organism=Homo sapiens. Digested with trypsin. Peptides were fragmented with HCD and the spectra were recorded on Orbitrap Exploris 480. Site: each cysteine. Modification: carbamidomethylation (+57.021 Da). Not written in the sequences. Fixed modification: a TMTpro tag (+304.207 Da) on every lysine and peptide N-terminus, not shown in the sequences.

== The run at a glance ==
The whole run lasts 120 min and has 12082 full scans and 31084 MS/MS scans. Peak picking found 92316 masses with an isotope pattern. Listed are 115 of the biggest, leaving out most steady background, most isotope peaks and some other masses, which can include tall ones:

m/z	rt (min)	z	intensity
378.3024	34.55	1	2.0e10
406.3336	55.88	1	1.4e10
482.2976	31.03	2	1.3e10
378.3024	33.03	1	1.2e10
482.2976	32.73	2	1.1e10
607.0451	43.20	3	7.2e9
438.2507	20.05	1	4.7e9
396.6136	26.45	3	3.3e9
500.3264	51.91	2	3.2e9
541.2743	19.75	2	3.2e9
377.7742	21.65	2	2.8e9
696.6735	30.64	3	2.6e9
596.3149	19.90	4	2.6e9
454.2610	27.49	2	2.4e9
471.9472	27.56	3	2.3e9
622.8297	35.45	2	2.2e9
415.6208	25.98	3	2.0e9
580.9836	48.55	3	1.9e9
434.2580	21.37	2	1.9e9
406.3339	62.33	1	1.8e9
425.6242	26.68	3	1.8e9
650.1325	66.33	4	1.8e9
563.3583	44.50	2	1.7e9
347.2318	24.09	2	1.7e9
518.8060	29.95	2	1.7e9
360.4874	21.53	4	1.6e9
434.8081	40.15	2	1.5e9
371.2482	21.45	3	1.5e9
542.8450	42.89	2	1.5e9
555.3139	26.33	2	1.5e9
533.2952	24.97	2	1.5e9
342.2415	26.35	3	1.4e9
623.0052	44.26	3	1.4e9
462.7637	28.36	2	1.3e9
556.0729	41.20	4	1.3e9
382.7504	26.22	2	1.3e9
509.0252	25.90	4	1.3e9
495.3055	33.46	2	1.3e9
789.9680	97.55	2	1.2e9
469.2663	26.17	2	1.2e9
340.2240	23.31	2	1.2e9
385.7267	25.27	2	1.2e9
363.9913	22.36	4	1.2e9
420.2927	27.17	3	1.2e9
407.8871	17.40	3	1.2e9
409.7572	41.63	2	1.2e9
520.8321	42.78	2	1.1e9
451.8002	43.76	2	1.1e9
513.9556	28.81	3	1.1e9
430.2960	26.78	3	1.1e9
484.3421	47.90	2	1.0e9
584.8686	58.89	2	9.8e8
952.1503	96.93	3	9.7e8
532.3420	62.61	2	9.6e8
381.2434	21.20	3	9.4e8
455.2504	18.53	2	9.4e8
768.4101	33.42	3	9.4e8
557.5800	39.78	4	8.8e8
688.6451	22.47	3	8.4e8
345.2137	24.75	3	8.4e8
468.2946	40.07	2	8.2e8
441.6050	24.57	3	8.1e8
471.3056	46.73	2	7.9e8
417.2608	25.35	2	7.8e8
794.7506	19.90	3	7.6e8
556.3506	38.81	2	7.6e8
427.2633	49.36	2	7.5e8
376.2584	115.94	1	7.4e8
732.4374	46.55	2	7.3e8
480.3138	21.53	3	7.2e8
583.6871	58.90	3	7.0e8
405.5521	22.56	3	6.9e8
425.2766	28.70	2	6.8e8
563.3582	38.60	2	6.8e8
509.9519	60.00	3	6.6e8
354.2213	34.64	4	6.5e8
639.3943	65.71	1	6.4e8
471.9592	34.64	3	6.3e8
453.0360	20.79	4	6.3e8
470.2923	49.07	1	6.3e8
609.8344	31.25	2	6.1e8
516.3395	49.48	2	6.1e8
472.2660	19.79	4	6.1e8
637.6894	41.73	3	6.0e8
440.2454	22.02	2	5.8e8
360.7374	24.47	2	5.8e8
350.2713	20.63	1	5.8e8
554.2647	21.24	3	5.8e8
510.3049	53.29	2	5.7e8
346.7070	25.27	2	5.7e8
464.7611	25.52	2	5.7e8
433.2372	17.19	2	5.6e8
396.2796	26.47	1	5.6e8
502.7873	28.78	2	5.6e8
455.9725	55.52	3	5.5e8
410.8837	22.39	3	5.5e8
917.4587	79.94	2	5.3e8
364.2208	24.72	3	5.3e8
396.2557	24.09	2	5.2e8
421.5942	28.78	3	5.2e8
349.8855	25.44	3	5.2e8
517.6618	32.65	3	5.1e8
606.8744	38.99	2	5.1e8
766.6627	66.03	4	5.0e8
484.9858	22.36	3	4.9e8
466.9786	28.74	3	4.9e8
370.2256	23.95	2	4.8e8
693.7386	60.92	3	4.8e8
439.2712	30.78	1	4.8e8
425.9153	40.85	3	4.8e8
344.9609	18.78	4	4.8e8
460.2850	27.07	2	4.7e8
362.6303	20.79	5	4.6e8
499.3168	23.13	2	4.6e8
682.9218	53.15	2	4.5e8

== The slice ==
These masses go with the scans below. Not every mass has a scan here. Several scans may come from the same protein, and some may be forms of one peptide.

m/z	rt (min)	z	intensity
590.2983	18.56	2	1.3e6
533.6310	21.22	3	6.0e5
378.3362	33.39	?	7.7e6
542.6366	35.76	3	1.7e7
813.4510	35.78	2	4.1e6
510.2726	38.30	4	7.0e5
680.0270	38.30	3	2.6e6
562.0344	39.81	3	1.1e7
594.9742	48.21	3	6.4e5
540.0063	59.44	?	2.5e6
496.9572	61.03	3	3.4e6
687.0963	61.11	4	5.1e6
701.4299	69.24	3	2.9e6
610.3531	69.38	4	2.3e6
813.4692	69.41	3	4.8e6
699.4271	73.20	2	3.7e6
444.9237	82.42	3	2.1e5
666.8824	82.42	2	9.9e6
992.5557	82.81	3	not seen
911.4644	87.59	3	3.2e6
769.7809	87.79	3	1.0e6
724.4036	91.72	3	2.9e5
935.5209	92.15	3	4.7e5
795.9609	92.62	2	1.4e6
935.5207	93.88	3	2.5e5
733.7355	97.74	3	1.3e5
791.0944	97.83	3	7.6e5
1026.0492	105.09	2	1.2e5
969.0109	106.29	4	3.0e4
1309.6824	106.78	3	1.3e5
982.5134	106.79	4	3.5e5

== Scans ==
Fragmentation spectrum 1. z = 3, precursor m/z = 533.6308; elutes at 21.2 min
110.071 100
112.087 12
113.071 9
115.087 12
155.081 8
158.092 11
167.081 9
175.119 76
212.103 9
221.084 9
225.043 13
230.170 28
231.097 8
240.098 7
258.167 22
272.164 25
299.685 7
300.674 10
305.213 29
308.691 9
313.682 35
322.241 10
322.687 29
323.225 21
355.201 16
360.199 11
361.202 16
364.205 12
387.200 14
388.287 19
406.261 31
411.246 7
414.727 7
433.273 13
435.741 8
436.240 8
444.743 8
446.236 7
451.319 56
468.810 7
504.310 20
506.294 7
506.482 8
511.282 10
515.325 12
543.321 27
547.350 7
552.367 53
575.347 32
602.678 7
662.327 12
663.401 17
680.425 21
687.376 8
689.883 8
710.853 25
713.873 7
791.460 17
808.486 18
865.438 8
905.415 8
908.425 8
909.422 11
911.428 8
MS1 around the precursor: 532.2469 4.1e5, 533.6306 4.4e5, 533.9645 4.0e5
Best hit: THTM(+15.99)QQTK (confidence 0.99)
Source protein: Oxidation resistance protein 1 (OXR1, Q8N573)
Peaks accounted for: 110.071 (imm(H)) | 272.164 (b2 2+) | 305.213 (intact tag) | 313.682 (b3-H2O 2+) | 322.687 (b3 2+) | 387.200 (b4-H2O 2+) | 406.261 (b1) | 451.319 (y1) | 515.325 (a2) | 543.321 (b2) | 552.367 (y2) | 663.401 (y3-NH3) | 680.425 (y3) | 791.460 (y4-NH3) | 808.486 (y4)

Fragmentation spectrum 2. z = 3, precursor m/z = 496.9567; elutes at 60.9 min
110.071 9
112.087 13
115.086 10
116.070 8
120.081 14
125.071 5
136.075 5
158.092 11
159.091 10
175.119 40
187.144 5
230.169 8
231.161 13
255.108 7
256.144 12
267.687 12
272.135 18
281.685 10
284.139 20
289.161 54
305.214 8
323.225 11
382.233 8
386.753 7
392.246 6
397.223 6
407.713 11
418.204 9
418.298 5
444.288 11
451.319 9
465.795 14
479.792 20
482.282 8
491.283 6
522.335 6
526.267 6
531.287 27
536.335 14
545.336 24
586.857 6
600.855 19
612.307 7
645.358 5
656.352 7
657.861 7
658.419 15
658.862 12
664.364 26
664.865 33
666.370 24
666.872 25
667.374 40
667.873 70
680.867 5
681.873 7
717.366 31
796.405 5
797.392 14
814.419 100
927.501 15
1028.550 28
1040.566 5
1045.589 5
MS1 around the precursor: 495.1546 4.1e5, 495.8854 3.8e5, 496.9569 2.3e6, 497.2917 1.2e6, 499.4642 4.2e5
Best hit: RTIPWLENR (confidence 0.99)
Source protein: Alpha-actinin-1 (ACTN1, P12814) (or a close relative)
Peaks accounted for: 112.087 (imm(R-NH3)) | 158.092 (y1-NH3) | 159.091 (imm(W)) | 175.119 (y1) | 231.161 (b1 2+) | 256.144 (internal-PW-CO) | 272.135 (y2-NH3) | 281.685 (b2 2+) | 284.139 (internal-PW) | 289.161 (y2) | 305.214 (intact tag) | 386.753 (b4 2+) | 397.223 (internal-IPW) | 407.713 (y6 2+) | 418.204 (y3) | 479.792 (b5 2+) | 491.283 (parent-NH3 3+) | 526.267 (internal-PWLE) | 531.287 (y4) | 536.335 (b6 2+) | 545.336 (b2-NH3) | 600.855 (b7 2+) | 658.419 (b3-NH3) | 717.366 (y5) | 796.405 (y6-H2O) | 797.392 (y6-NH3) | 814.419 (y6) | 927.501 (y7) | 1028.550 (y8)

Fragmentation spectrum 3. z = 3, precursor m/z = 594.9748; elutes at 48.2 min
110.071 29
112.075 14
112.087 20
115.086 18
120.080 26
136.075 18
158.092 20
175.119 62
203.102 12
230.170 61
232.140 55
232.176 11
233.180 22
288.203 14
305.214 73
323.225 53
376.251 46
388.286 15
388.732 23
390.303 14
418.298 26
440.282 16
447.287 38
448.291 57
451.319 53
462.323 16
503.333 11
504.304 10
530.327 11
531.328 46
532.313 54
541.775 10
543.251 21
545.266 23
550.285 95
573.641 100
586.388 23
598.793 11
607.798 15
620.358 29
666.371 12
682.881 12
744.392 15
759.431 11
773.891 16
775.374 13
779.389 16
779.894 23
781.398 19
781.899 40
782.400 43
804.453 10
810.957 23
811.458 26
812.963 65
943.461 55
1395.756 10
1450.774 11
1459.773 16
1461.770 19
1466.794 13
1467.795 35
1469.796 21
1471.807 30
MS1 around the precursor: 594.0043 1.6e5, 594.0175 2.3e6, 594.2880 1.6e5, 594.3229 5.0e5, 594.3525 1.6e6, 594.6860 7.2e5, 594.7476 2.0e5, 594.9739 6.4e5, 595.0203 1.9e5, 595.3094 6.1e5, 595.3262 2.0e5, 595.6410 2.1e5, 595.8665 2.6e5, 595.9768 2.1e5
Best hit: LSN(+0.98)RPAFM(+15.99)PSEGR (confidence 0.90); or LSN(+0.98)RP(+15.99)AFMPSEGR (confidence 0.05)
Source protein: Alpha-actinin-1 (ACTN1, P12814)
Peaks accounted for, taking the likeliest candidate: 112.087 (imm(R-NH3)) | 120.080 (imm(F)) | 158.092 (y1-NH3) | 175.119 (y1) | 232.140 (y2) | 305.214 (intact tag) | 388.732 (b4 2+) | 390.303 (a1) | 418.298 (b1) | 545.266 (y5) | 573.641 (parent-CH4SO 3+) | 620.358 (b3) | 759.431 (b4-NH3) | 775.374 (y7-CH4SO) | 943.461 (y9-CH4SO)

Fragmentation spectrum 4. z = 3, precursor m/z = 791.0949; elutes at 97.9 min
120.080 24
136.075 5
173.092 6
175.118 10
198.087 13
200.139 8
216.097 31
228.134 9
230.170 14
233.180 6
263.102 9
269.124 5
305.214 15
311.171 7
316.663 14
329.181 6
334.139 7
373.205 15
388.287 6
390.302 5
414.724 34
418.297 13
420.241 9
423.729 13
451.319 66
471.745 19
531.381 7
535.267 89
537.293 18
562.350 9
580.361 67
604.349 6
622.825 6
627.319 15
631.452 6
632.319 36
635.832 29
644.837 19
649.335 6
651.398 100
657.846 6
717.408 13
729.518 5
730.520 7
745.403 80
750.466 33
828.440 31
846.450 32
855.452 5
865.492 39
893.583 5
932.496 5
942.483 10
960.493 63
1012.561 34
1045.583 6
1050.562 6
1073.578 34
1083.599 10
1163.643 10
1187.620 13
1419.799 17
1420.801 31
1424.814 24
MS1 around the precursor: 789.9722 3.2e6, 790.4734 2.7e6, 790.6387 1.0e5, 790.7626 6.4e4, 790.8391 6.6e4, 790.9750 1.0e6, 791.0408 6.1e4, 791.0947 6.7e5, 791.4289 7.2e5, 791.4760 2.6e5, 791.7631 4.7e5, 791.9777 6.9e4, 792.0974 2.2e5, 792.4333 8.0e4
Best hit: DDPLTNLNTAFDVAEK (confidence 0.99)
Source protein: Alpha-actinin-1 (ACTN1, P12814)
Peaks accounted for: 120.080 (imm(F)) | 173.092 (internal-TA) | 198.087 (internal-TN-H2O) | 200.139 (internal-NL-CO) | 216.097 (internal-TN) | 228.134 (internal-NL) | 263.102 (internal-FD) | 305.214 (intact tag) | 311.171 (internal-LTN-H2O) | 329.181 (internal-LTN) | 334.139 (internal-AFD) | 420.241 (b1) | 451.319 (y1) | 535.267 (b2) | 562.350 (y2-H2O) | 580.361 (y2) | 632.319 (b3) | 651.398 (y3) | 717.408 (a4) | 745.403 (b4) | 750.466 (y4) | 828.440 (b5-H2O) | 846.450 (b5) | 865.492 (y5) | 932.496 (a6) | 942.483 (b6-H2O) | 960.493 (b6) | 1012.561 (y6) | 1045.583 (a7) | 1073.578 (b7) | 1083.599 (y7) | 1187.620 (b8)

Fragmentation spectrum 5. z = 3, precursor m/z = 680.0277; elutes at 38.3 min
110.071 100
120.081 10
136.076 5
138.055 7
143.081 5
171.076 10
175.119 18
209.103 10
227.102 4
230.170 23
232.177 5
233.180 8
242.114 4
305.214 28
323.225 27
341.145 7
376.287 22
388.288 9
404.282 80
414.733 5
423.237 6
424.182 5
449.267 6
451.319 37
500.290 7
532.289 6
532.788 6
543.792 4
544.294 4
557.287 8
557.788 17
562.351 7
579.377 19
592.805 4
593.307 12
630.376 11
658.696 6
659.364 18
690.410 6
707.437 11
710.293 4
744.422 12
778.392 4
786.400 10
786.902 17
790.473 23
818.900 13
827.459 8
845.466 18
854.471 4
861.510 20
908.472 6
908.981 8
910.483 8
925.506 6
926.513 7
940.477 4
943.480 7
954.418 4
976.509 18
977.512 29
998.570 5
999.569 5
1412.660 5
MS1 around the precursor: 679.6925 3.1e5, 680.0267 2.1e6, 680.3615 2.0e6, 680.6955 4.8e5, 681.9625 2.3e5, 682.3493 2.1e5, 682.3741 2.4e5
Best hit: VPENTMHAM(+15.99)QQK (confidence 0.99)
Source protein: Alpha-actinin-1 (ACTN1, P12814)
Peaks accounted for: 110.071 (imm(H)) | 209.103 (internal-HA) | 227.102 (internal-PE) | 305.214 (intact tag) | 341.145 (internal-PEN) | 376.287 (a1) | 404.282 (b1) | 451.319 (y1) | 557.287 (b7 2+) | 562.351 (y2-NH3) | 579.377 (y2) | 592.805 (b8 2+) | 630.376 (b3) | 658.696 (parent-CH4SO 3+) | 690.410 (y3-NH3) | 707.437 (y3) | 710.293 (internal-PENTMH) | 744.422 (b4) | 790.473 (y4-CH4SO) | 827.459 (b5-H2O) | 845.466 (b5) | 854.471 (y4) | 861.510 (y5-CH4SO) | 925.506 (y5) | 976.509 (b6) | 998.570 (y6-CH4SO) | 999.569 (y6-CH4SO isotope)

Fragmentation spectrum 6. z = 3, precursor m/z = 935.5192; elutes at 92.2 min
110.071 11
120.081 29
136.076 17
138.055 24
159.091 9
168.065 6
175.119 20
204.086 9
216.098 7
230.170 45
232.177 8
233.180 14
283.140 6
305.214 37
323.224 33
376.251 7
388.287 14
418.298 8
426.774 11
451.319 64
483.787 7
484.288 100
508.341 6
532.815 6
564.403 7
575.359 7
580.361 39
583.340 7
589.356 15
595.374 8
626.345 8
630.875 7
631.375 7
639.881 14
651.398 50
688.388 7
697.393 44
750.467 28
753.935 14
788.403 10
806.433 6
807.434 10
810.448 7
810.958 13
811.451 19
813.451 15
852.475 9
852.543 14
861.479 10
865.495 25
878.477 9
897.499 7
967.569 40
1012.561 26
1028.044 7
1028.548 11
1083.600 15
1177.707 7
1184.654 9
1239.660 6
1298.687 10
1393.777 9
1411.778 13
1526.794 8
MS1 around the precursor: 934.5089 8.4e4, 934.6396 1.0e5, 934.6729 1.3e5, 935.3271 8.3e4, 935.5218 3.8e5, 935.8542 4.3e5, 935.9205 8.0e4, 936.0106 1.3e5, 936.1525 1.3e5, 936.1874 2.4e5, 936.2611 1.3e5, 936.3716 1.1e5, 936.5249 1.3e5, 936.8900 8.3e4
Against scan 4, the neutral mass is about 433.27 Da heavier. Recurring here: that scan's y1, y2, y3, y4, y5, y6 and y7. Moved by the same mass: that scan's b6 to 1393.777 (b7 here).
Best hit: KDDPLTN(+0.98)LNTAFDVAEK (confidence 0.99)
Source protein: Alpha-actinin-1 (ACTN1, P12814)
Peaks accounted for: 120.081 (imm(F)) | 216.098 (internal-NT) | 305.214 (intact tag) | 426.774 (b2 2+) | 451.319 (y1) | 484.288 (b3 2+) | 532.815 (b4 2+) | 580.361 (y2) | 589.356 (b5 2+) | 630.875 (b6-H2O 2+) | 631.375 (b6-H2O 2+ isotope) | 639.881 (b6 2+) | 651.398 (y3) | 688.388 (b7-H2O 2+) | 697.393 (b7 2+) | 750.467 (y4) | 753.935 (b8 2+) | 810.958 (b9 2+) | 852.475 (b10-H2O 2+) | 852.543 (b2) | 861.479 (b10 2+) | 865.495 (y5) | 967.569 (b3) | 1012.561 (y6) | 1028.044 (b13 2+) | 1028.548 (b13 2+ isotope) | 1083.600 (y7) | 1177.707 (b5) | 1184.654 (y8) | 1298.687 (y9) | 1393.777 (b7) | 1411.778 (y10) | 1526.794 (y11)

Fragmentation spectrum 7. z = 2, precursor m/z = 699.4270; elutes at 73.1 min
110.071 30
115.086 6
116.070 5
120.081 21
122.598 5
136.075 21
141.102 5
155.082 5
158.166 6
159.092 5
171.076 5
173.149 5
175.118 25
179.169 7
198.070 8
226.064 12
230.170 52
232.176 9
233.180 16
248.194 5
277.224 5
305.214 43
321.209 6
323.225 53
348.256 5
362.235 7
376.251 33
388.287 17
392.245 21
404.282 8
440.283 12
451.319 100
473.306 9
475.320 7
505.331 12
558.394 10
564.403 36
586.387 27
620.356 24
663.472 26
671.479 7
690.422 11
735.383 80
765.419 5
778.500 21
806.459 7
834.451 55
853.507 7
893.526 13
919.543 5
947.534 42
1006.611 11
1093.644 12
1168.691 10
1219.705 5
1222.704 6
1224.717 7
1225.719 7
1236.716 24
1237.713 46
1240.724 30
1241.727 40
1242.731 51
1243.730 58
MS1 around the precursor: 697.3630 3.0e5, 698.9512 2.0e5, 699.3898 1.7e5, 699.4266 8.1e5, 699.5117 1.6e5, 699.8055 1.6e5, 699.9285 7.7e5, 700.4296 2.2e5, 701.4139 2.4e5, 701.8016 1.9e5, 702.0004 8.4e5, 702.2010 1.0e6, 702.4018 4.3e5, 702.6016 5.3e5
Best hit: SLDDVIK (confidence 0.99)
Source protein: Aldehyde dehydrogenase 1A1 (ALDH1A1, P00352)
Peaks accounted for: 305.214 (intact tag) | 392.245 (b1) | 451.319 (y1) | 505.331 (b2) | 564.403 (y2) | 620.356 (b3) | 663.472 (y3) | 690.422 (parent-H2O 2+) | 735.383 (b4) | 778.500 (y4) | 806.459 (a5) | 834.451 (b5) | 893.526 (y5) | 919.543 (a6) | 947.534 (b6) | 1006.611 (y6)

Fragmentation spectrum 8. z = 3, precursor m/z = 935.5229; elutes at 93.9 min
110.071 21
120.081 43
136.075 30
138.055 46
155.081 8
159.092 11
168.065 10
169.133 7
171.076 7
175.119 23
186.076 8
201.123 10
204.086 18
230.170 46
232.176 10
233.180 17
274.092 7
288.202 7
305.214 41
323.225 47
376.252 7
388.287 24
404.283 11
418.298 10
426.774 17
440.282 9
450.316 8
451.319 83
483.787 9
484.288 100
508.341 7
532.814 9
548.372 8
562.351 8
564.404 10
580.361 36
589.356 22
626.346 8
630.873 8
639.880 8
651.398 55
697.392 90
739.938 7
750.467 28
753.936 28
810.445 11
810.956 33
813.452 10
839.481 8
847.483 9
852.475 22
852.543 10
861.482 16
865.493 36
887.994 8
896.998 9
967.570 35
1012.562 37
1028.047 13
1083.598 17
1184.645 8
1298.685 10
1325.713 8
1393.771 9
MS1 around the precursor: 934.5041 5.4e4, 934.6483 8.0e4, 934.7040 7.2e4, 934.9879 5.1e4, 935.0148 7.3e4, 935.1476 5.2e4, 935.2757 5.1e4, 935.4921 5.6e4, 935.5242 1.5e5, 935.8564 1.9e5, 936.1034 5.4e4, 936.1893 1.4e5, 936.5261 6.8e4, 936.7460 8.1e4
The same precursor as scan 6, but 2 min later. Recurring here: that scan's y2, y3, y4, y5, y6, y7, y8 and y9.
Best hit: KDDPLTN(+0.98)LNTAFDVAEK (confidence 0.99)
Source protein: Alpha-actinin-1 (ACTN1, P12814)
Peaks accounted for: 120.081 (imm(F)) | 305.214 (intact tag) | 426.774 (b2 2+) | 451.319 (y1) | 484.288 (b3 2+) | 532.814 (b4 2+) | 562.351 (y2-H2O) | 580.361 (y2) | 589.356 (b5 2+) | 630.873 (b6-H2O 2+) | 639.880 (b6 2+) | 651.398 (y3) | 697.392 (b7 2+) | 750.467 (y4) | 753.936 (b8 2+) | 810.956 (b9 2+) | 847.483 (y5-H2O) | 852.475 (b10-H2O 2+) | 852.543 (b2) | 861.482 (b10 2+) | 865.493 (y5) | 887.994 (b11-H2O 2+) | 896.998 (b11 2+) | 967.570 (b3) | 1012.562 (y6) | 1028.047 (b13 2+) | 1083.598 (y7) | 1184.645 (y8) | 1298.685 (y9) | 1393.771 (b7)

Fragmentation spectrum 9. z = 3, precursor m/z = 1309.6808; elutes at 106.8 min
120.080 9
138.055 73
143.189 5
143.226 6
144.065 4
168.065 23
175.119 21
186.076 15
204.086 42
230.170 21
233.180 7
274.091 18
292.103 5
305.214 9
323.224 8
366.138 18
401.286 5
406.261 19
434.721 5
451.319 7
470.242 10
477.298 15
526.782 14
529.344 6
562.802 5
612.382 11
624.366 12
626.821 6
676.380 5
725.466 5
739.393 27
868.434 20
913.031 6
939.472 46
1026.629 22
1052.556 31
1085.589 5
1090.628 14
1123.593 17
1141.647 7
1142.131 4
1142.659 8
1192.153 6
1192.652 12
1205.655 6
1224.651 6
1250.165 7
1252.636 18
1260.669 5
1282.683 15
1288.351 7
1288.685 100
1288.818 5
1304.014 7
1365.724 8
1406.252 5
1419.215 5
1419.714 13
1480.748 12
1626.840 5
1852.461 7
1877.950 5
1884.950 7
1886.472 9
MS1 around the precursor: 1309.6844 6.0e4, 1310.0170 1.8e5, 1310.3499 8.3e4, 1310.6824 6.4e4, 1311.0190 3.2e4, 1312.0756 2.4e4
Best hit: TAFDEAIAELDTLSEESYKDSTLIM(+15.99)QLLR (confidence 0.99)
Source protein: 14-3-3 protein zeta/delta (YWHAZ, P63104)
Peaks accounted for: 120.080 (imm(F)) | 175.119 (y1) | 305.214 (intact tag) | 401.286 (y3) | 406.261 (b1) | 477.298 (b2) | 529.344 (y4) | 612.382 (y5-CH4SO) | 624.366 (b3) | 676.380 (y5) | 725.466 (y6-CH4SO) | 739.393 (b4) | 868.434 (b5) | 939.472 (b6) | 1026.629 (y9-CH4SO) | 1052.556 (b7) | 1090.628 (y9) | 1123.593 (b8) | 1205.655 (y10) | 1252.636 (b9) | 1288.351 (parent-CH4SO 3+) | 1304.014 (parent-NH3 3+) | 1365.724 (b10) | 1419.215 (b20 2+) | 1419.714 (b20 2+ isotope) | 1480.748 (b11)

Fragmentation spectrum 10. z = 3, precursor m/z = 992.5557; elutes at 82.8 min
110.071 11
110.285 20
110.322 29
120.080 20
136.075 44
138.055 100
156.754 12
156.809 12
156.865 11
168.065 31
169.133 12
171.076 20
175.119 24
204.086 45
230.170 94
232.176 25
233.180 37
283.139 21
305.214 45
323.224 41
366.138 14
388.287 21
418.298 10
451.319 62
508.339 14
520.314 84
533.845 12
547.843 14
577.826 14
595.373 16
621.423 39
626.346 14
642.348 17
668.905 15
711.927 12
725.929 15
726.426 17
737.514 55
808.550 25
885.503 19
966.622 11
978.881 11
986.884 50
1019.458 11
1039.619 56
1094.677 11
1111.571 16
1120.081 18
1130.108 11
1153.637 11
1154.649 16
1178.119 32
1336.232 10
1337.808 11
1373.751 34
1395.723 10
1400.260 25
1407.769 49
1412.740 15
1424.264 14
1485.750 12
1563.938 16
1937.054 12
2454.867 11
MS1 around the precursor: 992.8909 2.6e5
Best hit: KAGTQIENIEEDFRDGLK (confidence 0.99)
Source protein: Alpha-actinin-1 (ACTN1, P12814)
Peaks accounted for: 120.080 (imm(F)) | 305.214 (intact tag) | 451.319 (y1) | 520.314 (y6 2+) | 547.843 (b5 2+) | 577.826 (y7 2+) | 595.373 (b6-H2O 2+) | 621.423 (y3) | 642.348 (y8 2+) | 668.905 (b7 2+) | 725.929 (b8 2+) | 726.426 (b8 2+ isotope) | 737.514 (b1) | 808.550 (b2) | 966.622 (b4) | 986.884 (parent-NH3 3+) | 1039.619 (y6) | 1094.677 (b5) | 1111.571 (y17-NH3 2+) | 1120.081 (y17 2+) | 1154.649 (y7) | 1178.119 (b15 2+) | 1412.740 (y9) | 1563.938 (b9) | 1937.054 (b12)

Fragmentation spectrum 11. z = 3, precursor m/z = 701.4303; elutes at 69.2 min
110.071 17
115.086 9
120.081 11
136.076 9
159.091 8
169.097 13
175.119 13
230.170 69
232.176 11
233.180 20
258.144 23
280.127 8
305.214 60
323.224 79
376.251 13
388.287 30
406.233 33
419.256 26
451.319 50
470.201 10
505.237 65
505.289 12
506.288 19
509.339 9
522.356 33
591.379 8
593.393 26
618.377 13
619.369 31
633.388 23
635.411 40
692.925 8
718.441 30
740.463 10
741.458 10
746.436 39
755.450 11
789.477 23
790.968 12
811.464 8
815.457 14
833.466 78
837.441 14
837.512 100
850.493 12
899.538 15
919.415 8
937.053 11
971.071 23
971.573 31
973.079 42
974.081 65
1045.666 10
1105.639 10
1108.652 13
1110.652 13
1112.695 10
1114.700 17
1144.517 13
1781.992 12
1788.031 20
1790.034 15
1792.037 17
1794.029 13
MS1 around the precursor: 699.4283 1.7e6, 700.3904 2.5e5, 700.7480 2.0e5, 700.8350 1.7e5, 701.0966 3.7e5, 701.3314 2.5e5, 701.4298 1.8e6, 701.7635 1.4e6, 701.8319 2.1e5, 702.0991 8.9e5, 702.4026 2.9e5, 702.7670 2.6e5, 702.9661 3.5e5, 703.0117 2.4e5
Best hit: NSLVDKPFAAK (confidence 0.99)
Source protein: Four and a half LIM domains protein 2 (FHL2, Q14192)
Peaks accounted for: 120.081 (imm(F)) | 305.214 (intact tag) | 419.256 (b1) | 451.319 (y1) | 506.288 (b2) | 522.356 (y2) | 591.379 (a3) | 593.393 (y3) | 619.369 (b3) | 633.388 (b6 2+) | 635.411 (y6 2+) | 692.925 (y7 2+) | 718.441 (b4) | 740.463 (y4) | 746.436 (b8-H2O 2+) | 755.450 (b8 2+) | 790.968 (b9 2+) | 815.457 (b5-H2O) | 833.466 (b5) | 837.512 (y5)

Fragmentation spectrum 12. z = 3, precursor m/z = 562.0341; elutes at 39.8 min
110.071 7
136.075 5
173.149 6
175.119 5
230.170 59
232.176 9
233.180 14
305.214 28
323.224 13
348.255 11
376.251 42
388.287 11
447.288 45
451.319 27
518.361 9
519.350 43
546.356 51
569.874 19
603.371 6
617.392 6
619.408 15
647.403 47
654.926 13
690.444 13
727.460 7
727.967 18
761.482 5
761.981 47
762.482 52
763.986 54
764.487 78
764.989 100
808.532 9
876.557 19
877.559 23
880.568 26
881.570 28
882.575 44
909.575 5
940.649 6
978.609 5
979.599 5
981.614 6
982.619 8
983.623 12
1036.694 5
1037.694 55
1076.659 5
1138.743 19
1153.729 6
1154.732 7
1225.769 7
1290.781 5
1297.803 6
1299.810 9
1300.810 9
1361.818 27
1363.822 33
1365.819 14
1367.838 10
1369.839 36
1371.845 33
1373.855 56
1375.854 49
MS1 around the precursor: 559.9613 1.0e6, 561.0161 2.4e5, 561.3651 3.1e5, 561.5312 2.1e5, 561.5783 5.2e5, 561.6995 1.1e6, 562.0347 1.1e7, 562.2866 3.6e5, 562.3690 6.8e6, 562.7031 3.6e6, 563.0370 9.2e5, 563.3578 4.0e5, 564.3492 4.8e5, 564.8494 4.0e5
Best hit: AAVTPGKK (confidence 0.99)
Source protein: Nucleolin (NCL, P19338)
Peaks accounted for: 305.214 (intact tag) | 348.255 (a1) | 376.251 (b1) | 447.288 (b2) | 451.319 (y1) | 518.361 (a3) | 519.350 (y4 2+) | 546.356 (b3) | 569.874 (y5 2+) | 617.392 (b7 2+) | 619.408 (y6 2+) | 647.403 (b4) | 654.926 (y7 2+) | 940.649 (y3) | 1037.694 (y4) | 1138.743 (y5)

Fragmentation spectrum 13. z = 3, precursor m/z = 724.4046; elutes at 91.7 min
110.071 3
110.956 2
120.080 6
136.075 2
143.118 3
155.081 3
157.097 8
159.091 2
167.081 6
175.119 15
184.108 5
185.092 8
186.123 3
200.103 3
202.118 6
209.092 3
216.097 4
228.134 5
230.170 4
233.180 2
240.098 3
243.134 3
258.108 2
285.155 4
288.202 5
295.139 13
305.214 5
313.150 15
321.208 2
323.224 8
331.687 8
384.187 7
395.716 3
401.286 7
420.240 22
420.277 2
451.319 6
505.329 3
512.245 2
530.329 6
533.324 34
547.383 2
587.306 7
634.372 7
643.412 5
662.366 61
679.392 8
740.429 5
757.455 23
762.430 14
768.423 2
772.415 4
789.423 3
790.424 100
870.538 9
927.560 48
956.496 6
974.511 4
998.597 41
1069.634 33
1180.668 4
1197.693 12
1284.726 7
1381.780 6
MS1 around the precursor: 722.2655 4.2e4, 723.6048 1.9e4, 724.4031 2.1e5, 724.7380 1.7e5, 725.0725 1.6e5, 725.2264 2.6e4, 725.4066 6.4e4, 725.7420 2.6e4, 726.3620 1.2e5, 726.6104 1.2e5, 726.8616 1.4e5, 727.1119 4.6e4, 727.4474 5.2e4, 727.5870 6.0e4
Best hit: DLEQPSQAAGINLEIIR (confidence 0.99)
Source protein: Inverted formin-2 (INF2, Q27J81)
Peaks accounted for: 157.097 (internal-PS-CO) | 167.081 (internal-PS-H2O) | 175.119 (y1) | 185.092 (internal-PS) | 200.103 (internal-QA) | 216.097 (internal-SQ) | 228.134 (internal-IN) | 240.098 (internal-EQ-H2O) | 243.134 (internal-LE) | 258.108 (internal-EQ) | 285.155 (internal-GIN) | 288.202 (y2) | 295.139 (internal-QPS-H2O) | 305.214 (intact tag) | 313.150 (internal-QPS) | 384.187 (internal-PSQA) | 401.286 (y3) | 420.240 (b1) | 505.329 (a2) | 512.245 (internal-PSQAAG) | 530.329 (y4) | 533.324 (b2) | 634.372 (a3) | 643.412 (y5) | 662.366 (b3) | 740.429 (y6-NH3) | 757.455 (y6) | 762.430 (a4) | 772.415 (b4-H2O) | 790.424 (b4) | 870.538 (y7) | 927.560 (y8) | 956.496 (b6-H2O) | 974.511 (b6) | 998.597 (y9) | 1069.634 (y10) | 1180.668 (y11-NH3) | 1197.693 (y11) | 1284.726 (y12) | 1381.780 (y13)

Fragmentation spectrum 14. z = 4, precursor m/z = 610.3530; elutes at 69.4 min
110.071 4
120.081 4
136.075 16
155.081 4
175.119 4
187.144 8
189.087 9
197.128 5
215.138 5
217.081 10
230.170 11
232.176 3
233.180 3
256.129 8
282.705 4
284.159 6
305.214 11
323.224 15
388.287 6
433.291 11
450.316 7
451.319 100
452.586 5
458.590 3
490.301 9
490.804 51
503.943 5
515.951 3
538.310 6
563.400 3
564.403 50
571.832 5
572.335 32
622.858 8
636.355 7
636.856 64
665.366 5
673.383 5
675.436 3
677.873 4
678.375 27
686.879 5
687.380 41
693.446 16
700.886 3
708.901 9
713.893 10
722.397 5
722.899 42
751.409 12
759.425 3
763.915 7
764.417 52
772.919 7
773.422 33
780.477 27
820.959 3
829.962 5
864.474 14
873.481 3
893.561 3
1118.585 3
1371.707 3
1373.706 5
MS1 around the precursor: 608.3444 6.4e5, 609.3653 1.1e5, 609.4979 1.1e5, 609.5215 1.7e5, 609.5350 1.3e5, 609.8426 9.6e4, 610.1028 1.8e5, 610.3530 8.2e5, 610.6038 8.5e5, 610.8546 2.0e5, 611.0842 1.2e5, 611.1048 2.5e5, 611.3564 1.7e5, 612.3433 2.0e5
Best hit: QKDYETATLSEIK (confidence 0.99)
Source protein: Alpha-actinin-1 (ACTN1, P12814)
Peaks accounted for: 136.075 (imm(Y)) | 187.144 (internal-TL-CO) | 189.087 (internal-SE-CO) | 197.128 (internal-TL-H2O) | 215.138 (internal-TL) | 217.081 (internal-SE) | 282.705 (y2 2+) | 305.214 (intact tag) | 433.291 (b2 2+) | 451.319 (y1) | 490.804 (b3 2+) | 564.403 (y2) | 572.335 (b4 2+) | 636.856 (b5 2+) | 675.436 (y3-H2O) | 678.375 (b6-H2O 2+) | 687.380 (b6 2+) | 693.446 (y3) | 713.893 (b7-H2O 2+) | 722.899 (b7 2+) | 764.417 (b8-H2O 2+) | 773.422 (b8 2+) | 780.477 (y4) | 820.959 (b9-H2O 2+) | 829.962 (b9 2+) | 864.474 (b10-H2O 2+) | 873.481 (b10 2+) | 893.561 (y5)

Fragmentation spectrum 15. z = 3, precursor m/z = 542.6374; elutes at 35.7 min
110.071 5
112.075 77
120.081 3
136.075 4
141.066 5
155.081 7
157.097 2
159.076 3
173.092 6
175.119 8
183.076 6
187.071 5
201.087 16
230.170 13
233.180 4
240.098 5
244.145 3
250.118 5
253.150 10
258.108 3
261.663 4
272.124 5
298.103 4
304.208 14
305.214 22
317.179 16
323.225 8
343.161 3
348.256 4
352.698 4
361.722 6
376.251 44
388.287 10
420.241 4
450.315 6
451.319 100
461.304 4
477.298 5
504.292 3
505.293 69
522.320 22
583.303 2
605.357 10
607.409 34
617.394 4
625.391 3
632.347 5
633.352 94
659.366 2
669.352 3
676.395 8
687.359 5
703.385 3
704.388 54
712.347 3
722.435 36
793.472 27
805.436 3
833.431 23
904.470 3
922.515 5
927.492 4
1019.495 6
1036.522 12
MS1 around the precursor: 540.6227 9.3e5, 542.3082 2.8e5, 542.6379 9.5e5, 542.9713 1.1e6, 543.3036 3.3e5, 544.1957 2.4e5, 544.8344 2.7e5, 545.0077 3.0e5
Best hit: AEQAEAE(+14.02)QK (confidence 0.90)
Source protein: Tropomyosin alpha-3 chain (TPM3, P06753)
Peaks accounted for: 173.092 (internal-AE-CO) | 183.076 (internal-AE-H2O) | 201.087 (internal-AE) | 240.098 (internal-EQ-H2O) | 258.108 (internal-EQ) | 272.124 (internal-E(+14.02)Q) | 305.214 (intact tag) | 343.161 (internal-AE(+14.02)Q) | 348.256 (a1) | 361.722 (y3 2+) | 376.251 (b1) | 451.319 (y1) | 477.298 (a2) | 505.293 (b2) | 605.357 (a3) | 633.352 (b3) | 676.395 (a4) | 687.359 (b4-NH3) | 704.388 (b4) | 722.435 (y3) | 793.472 (y4) | 805.436 (a5) | 833.431 (b5) | 904.470 (b6) | 922.515 (y5)

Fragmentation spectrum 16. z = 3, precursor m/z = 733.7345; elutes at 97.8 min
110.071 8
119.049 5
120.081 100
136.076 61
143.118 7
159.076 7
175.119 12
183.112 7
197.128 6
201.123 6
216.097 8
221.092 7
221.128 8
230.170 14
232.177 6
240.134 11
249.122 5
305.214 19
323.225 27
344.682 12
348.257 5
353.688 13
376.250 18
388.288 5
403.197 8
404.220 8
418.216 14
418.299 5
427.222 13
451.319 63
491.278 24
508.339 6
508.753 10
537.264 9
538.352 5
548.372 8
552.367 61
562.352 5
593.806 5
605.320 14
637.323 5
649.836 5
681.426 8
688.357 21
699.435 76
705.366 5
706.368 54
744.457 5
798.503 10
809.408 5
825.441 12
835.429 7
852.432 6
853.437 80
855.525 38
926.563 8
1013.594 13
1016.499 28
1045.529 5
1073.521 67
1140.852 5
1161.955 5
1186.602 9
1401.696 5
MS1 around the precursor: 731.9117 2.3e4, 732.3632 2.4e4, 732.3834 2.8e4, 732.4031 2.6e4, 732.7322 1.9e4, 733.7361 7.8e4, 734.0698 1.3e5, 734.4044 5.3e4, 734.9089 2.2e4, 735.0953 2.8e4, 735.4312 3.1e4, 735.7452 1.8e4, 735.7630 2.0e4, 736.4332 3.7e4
Best hit: AN(+0.98)NTFYGLSAGVFTK (confidence 0.98)
Source protein: Aldehyde dehydrogenase 1A1 (ALDH1A1, P00352)
Peaks accounted for: 120.081 (imm(F)) | 136.076 (imm(Y)) | 159.076 (internal-SA) | 183.112 (internal-LS-H2O) | 201.123 (internal-LS) | 216.097 (internal-NT) | 221.092 (internal-YG) | 221.128 (internal-TF-CO) | 249.122 (internal-TF) | 305.214 (intact tag) | 348.257 (a1) | 376.250 (b1) | 451.319 (y1) | 491.278 (b2) | 552.367 (y2) | 605.320 (b3) | 681.426 (y3-H2O) | 688.357 (b4-H2O) | 699.435 (y3) | 706.368 (b4) | 798.503 (y4) | 825.441 (a5) | 835.429 (b5-H2O) | 853.437 (b5) | 855.525 (y5) | 926.563 (y6) | 1013.594 (y7) | 1016.499 (b6) | 1045.529 (a7) | 1073.521 (b7) | 1186.602 (b8) | 1401.696 (b11)

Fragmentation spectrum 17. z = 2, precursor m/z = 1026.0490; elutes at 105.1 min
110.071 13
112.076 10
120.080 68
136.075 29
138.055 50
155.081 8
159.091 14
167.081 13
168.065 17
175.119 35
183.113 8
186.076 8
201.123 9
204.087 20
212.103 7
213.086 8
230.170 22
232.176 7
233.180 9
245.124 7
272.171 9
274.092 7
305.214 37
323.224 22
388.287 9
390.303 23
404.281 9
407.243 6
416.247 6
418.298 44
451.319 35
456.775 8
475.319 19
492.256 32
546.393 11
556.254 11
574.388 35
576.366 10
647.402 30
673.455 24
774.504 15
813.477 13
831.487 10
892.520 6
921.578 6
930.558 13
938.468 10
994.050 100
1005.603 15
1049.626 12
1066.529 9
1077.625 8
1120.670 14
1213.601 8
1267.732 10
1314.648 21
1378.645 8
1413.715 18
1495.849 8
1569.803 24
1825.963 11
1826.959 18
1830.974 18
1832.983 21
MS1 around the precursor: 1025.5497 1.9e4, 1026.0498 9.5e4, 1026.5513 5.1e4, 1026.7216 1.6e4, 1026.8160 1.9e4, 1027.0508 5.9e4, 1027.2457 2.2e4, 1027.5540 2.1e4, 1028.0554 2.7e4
Best hit: LGVVTFQAFIDFM(+15.99)SR (confidence 0.99)
Source protein: Alpha-actinin-1 (ACTN1, P12814)
Peaks accounted for: 120.080 (imm(F)) | 175.119 (y1) | 245.124 (y2-NH3) | 305.214 (intact tag) | 390.303 (a1) | 418.298 (b1) | 475.319 (b2) | 492.256 (y4-CH4SO) | 546.393 (a3) | 556.254 (y4) | 574.388 (b3) | 673.455 (b4) | 774.504 (b5) | 921.578 (b6) | 938.468 (y8-CH4SO) | 994.050 (parent-CH4SO 2+) | 1049.626 (b7) | 1066.529 (y9-CH4SO) | 1120.670 (b8) | 1213.601 (y10-CH4SO) | 1267.732 (b9) | 1314.648 (y11-CH4SO) | 1378.645 (y11) | 1413.715 (y12-CH4SO) | 1495.849 (b11) | 1569.803 (y14-CH4SO)

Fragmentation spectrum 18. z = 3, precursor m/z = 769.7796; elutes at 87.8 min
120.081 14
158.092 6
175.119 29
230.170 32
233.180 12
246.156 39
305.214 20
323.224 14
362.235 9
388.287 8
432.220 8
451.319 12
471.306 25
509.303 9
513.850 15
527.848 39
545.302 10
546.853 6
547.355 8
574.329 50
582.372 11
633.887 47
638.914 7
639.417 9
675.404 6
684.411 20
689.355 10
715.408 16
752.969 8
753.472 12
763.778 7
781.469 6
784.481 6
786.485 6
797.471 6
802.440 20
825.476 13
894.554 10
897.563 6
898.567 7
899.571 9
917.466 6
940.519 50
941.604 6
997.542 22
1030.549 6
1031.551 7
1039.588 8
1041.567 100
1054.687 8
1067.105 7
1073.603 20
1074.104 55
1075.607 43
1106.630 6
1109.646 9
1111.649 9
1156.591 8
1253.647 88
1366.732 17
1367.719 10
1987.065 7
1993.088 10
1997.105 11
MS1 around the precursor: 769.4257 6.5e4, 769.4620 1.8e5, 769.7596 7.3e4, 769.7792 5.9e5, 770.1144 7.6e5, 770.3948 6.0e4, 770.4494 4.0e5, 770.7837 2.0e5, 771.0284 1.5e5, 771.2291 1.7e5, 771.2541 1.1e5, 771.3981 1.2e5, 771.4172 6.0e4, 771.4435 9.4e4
Best hit: GFKLPDTPQGLLGEAR (confidence 0.99)
Source protein: Endoglin (ENG, P17813)
Peaks accounted for: 120.081 (imm(F)) | 158.092 (y1-NH3) | 175.119 (y1) | 246.156 (y2) | 305.214 (intact tag) | 362.235 (b1) | 432.220 (y4) | 471.306 (b3 2+) | 509.303 (b2) | 527.848 (b4 2+) | 545.302 (y5) | 633.887 (b6 2+) | 675.404 (b7-H2O 2+) | 684.411 (b7 2+) | 715.408 (y7) | 763.778 (parent-H2O 3+) | 825.476 (b10 2+) | 940.519 (y9) | 941.604 (b3) | 1041.567 (y10) | 1054.687 (b4) | 1067.105 (b15 2+) | 1156.591 (y11) | 1253.647 (y12) | 1366.732 (y13)

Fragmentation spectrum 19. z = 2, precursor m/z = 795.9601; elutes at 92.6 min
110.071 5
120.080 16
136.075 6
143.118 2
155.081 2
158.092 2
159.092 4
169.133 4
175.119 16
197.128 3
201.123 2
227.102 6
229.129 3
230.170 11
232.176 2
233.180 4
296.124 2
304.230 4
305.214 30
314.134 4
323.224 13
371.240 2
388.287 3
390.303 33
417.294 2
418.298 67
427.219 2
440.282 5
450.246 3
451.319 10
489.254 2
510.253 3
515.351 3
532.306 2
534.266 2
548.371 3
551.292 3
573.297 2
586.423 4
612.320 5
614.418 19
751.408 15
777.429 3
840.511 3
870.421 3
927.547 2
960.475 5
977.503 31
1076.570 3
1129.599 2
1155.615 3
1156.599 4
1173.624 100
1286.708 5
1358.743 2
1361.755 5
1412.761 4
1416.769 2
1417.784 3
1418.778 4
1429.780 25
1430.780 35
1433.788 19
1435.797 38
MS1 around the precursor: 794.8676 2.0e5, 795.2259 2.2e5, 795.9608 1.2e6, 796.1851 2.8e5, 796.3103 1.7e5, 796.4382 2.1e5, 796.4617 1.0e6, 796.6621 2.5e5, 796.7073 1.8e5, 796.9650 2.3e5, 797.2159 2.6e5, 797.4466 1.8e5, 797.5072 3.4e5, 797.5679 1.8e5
Best hit: LPVPESITGFAR (confidence 0.99)
Source protein: CDGSH iron-sulfur domain-containing protein 2 (CISD2, Q8N5K1)
Peaks accounted for: 120.080 (imm(F)) | 158.092 (y1-NH3) | 169.133 (internal-PV-CO) | 175.119 (y1) | 197.128 (internal-PV) | 201.123 (internal-SI) | 227.102 (internal-PE) | 229.129 (y2-NH3) | 296.124 (internal-PES-H2O) | 305.214 (intact tag) | 314.134 (internal-PES) | 390.303 (a1) | 418.298 (b1) | 427.219 (internal-PESI) | 450.246 (y4) | 489.254 (y9 2+) | 510.253 (internal-PVPES) | 515.351 (b2) | 534.266 (y5-NH3) | 551.292 (y5) | 586.423 (a3) | 614.418 (b3) | 751.408 (y7) | 840.511 (b5) | 927.547 (b6) | 960.475 (y9-NH3) | 977.503 (y9) | 1076.570 (y10) | 1155.615 (y11-H2O) | 1156.599 (y11-NH3) | 1173.624 (y11)

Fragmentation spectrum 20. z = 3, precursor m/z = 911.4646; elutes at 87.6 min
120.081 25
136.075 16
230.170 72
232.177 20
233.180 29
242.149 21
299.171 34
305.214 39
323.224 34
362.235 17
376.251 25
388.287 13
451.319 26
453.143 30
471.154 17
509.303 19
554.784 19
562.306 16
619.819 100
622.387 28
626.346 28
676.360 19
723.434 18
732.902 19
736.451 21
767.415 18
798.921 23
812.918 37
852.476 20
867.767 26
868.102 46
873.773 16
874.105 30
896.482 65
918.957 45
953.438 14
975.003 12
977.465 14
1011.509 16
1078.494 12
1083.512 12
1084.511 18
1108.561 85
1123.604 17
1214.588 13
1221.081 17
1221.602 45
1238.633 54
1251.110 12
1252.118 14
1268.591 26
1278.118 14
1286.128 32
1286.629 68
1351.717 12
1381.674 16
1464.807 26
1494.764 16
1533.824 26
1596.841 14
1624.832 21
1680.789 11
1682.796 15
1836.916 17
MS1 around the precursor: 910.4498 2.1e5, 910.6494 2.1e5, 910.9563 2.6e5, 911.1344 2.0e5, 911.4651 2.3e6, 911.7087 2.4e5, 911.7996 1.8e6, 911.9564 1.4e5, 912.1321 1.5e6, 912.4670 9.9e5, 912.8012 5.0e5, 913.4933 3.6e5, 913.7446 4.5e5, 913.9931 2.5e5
Best hit: GFLTERDDILCPDCGKDI (confidence 0.99)
Source protein: Four and a half LIM domains protein 2 (FHL2, Q14192)
Peaks accounted for: 120.081 (imm(F)) | 305.214 (intact tag) | 362.235 (b1) | 509.303 (b2) | 554.784 (y7 2+) | 562.306 (b7 2+) | 619.819 (b8 2+) | 622.387 (b3) | 676.360 (b9 2+) | 723.434 (b4) | 732.902 (b10 2+) | 736.451 (y4) | 812.918 (b11 2+) | 852.476 (b5) | 896.482 (y5) | 918.957 (b13 2+) | 977.465 (internal-PDCGKD) | 1011.509 (y6) | 1108.561 (y7) | 1123.604 (b7) | 1221.602 (b8-NH3) | 1238.633 (b8) | 1268.591 (y8) | 1351.717 (b9) | 1381.674 (y9) | 1464.807 (b10) | 1494.764 (y10) | 1596.841 (a11) | 1624.832 (b11) | 1836.916 (b13)

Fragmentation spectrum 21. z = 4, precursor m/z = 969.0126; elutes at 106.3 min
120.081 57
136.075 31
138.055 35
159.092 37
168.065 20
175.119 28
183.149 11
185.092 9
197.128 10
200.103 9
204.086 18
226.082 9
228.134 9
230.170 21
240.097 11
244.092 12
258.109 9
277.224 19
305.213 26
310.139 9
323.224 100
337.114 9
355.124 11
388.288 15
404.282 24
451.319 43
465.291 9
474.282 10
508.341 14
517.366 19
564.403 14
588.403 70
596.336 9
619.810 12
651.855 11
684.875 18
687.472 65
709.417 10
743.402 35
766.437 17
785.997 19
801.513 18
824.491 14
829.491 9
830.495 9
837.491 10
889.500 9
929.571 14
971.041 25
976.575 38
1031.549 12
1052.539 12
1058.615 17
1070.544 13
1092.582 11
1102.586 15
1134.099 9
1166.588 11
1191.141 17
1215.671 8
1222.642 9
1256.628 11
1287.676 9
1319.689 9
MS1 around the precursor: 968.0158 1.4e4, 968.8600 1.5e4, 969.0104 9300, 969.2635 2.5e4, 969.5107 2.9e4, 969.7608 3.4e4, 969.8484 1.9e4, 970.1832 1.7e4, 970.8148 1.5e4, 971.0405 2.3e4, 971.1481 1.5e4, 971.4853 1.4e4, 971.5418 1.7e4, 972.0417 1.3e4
Best hit: VLAVNQENEQLM(+15.99)EDYEKLASDLLEWIR (confidence 0.99)
Source protein: Alpha-actinin-1 (ACTN1, P12814)
Peaks accounted for: 136.075 (imm(Y)) | 159.092 (imm(W)) | 175.119 (y1) | 305.213 (intact tag) | 404.282 (b1) | 474.282 (y3) | 517.366 (b2) | 588.403 (b3) | 687.472 (b4) | 801.513 (b5) | 824.491 (y11 2+) | 829.491 (y6) | 830.495 (y6 isotope) | 929.571 (b6) | 1031.549 (y8) | 1058.615 (b7) | 1092.582 (y15 2+) | 1102.586 (y9) | 1215.671 (y10) | 1222.642 (y17 2+)

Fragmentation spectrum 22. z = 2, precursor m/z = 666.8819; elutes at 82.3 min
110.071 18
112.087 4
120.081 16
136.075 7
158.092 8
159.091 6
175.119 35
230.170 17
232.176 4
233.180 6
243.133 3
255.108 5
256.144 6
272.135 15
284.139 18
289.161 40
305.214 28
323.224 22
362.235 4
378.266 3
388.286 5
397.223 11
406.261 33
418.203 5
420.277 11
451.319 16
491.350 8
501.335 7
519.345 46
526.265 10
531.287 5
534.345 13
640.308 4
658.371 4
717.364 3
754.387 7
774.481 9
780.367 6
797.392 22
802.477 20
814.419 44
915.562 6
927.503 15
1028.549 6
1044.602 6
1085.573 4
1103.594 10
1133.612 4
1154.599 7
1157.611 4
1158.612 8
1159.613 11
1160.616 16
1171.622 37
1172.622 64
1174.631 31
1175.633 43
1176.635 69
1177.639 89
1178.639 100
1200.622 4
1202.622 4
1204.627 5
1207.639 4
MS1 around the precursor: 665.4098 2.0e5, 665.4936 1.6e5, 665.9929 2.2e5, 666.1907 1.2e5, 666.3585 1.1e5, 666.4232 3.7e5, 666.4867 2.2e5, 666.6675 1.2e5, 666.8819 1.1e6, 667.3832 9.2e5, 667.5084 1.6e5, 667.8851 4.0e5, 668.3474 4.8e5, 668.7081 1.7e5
Against scan 2, this peptide measures about 156.10 Da lighter. Recurring here: scan 2's y1, y2, y3, y4, y5, y6 and y7.
Best hit: TIPWLENR (confidence 0.99)
Source protein: Alpha-actinin-1 (ACTN1, P12814) (or a close relative)
Peaks accounted for: 112.087 (imm(R-NH3)) | 158.092 (y1-NH3) | 159.091 (imm(W)) | 175.119 (y1) | 272.135 (y2-NH3) | 289.161 (y2) | 305.214 (intact tag) | 378.266 (a1) | 397.223 (internal-IPW) | 406.261 (b1) | 418.203 (y3) | 491.350 (a2) | 501.335 (b2-H2O) | 519.345 (b2) | 526.265 (internal-PWLE) | 531.287 (y4) | 640.308 (internal-PWLEN) | 658.371 (parent-NH3 2+) | 717.364 (y5) | 774.481 (a4) | 797.392 (y6-NH3) | 802.477 (b4) | 814.419 (y6) | 915.562 (b5) | 927.503 (y7) | 1044.602 (b6)

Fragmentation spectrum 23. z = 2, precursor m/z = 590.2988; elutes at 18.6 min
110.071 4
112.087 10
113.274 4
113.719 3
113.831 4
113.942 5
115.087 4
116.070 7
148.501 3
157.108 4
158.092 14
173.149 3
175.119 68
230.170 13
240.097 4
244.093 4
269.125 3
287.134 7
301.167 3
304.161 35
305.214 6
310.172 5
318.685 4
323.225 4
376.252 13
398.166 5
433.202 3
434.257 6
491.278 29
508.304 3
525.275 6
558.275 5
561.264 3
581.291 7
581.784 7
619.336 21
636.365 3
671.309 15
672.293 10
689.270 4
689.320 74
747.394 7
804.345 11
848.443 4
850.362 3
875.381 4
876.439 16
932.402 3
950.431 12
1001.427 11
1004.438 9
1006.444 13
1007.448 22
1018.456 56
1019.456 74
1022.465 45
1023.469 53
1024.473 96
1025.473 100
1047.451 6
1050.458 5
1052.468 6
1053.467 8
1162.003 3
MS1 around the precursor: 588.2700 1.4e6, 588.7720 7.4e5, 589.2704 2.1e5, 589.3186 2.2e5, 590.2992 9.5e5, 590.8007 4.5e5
Best hit: ADQQEER (confidence 0.99)
Source protein: ATP-dependent RNA helicase DDX24 (DDX24, Q9GZR7)
Peaks accounted for: 112.087 (imm(R-NH3)) | 157.108 (y1-H2O) | 158.092 (y1-NH3) | 175.119 (y1) | 287.134 (y2-NH3) | 304.161 (y2) | 305.214 (intact tag) | 376.252 (b1) | 433.202 (y3) | 491.278 (b2) | 561.264 (y4) | 581.291 (parent-H2O 2+) | 581.784 (parent-NH3 2+) | 619.336 (b3) | 671.309 (y5-H2O) | 672.293 (y5-NH3) | 689.320 (y5) | 747.394 (b4) | 804.345 (y6) | 848.443 (a5) | 876.439 (b5)

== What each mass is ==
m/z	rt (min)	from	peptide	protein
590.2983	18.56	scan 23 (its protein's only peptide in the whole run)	ADQQEER	DDX24 (rests on one peptide)
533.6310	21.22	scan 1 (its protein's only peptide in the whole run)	THTM(+15.99)QQTK	OXR1 (rests on one peptide)
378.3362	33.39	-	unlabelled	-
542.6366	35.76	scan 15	AEQAEAE(+14.02)QK	TPM3
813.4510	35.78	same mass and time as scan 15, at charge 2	AEQAEAE(+14.02)QK	TPM3
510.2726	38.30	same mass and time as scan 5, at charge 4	VPENTMHAM(+15.99)QQK	ACTN1
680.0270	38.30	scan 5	VPENTMHAM(+15.99)QQK	ACTN1
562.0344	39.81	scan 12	AAVTPGKK	NCL
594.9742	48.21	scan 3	LSN(+0.98)RPAFM(+15.99)PSEGR (site uncertain)	ACTN1
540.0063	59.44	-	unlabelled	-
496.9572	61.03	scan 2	RTIPWLENR	ACTN1 (or a close relative)
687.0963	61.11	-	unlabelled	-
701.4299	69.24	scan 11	NSLVDKPFAAK	FHL2
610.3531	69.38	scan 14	QKDYETATLSEIK	ACTN1
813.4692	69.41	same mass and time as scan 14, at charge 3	QKDYETATLSEIK	ACTN1
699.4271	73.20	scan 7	SLDDVIK	ALDH1A1
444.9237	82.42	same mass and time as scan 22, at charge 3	TIPWLENR	ACTN1 (or a close relative)
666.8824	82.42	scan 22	TIPWLENR	ACTN1 (or a close relative)
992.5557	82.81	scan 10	KAGTQIENIEEDFRDGLK	ACTN1
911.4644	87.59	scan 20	GFLTERDDILCPDCGKDI	FHL2
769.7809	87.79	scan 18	GFKLPDTPQGLLGEAR	ENG
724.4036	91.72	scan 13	DLEQPSQAAGINLEIIR	INF2
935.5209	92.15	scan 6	KDDPLTN(+0.98)LNTAFDVAEK	ACTN1
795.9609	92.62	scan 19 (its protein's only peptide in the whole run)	LPVPESITGFAR	CISD2 (rests on one peptide)
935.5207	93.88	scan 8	KDDPLTN(+0.98)LNTAFDVAEK	ACTN1
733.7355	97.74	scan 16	AN(+0.98)NTFYGLSAGVFTK	ALDH1A1
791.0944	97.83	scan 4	DDPLTNLNTAFDVAEK	ACTN1
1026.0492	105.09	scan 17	LGVVTFQAFIDFM(+15.99)SR	ACTN1
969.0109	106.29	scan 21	VLAVNQENEQLM(+15.99)EDYEKLASDLLEWIR	ACTN1
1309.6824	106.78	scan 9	TAFDEAIAELDTLSEESYKDSTLIM(+15.99)QLLR	YWHAZ
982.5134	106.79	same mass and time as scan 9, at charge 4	TAFDEAIAELDTLSEESYKDSTLIM(+15.99)QLLR	YWHAZ

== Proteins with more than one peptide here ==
- Scans 2, 3, 4, 5, 6, 8, 10, 14, 17, 21 and 22: 10 peptides of Alpha-actinin-1 (ACTN1, P12814). These scans cover residues 47-64, 198-214, 265-312, 347-359, 419-431 and 804-818 of its 892 residues. 2 of the peptides could also come from a close relative.
- Scans 7 and 16: 2 peptides of Aldehyde dehydrogenase 1A1 (ALDH1A1, P00352). These scans cover residues 413-419 and 421-435 of its 501 residues.
- Scans 11 and 20: 2 peptides of Four and a half LIM domains protein 2 (FHL2, Q14192). These scans cover residues 73-83 and 262-279 of its 279 residues.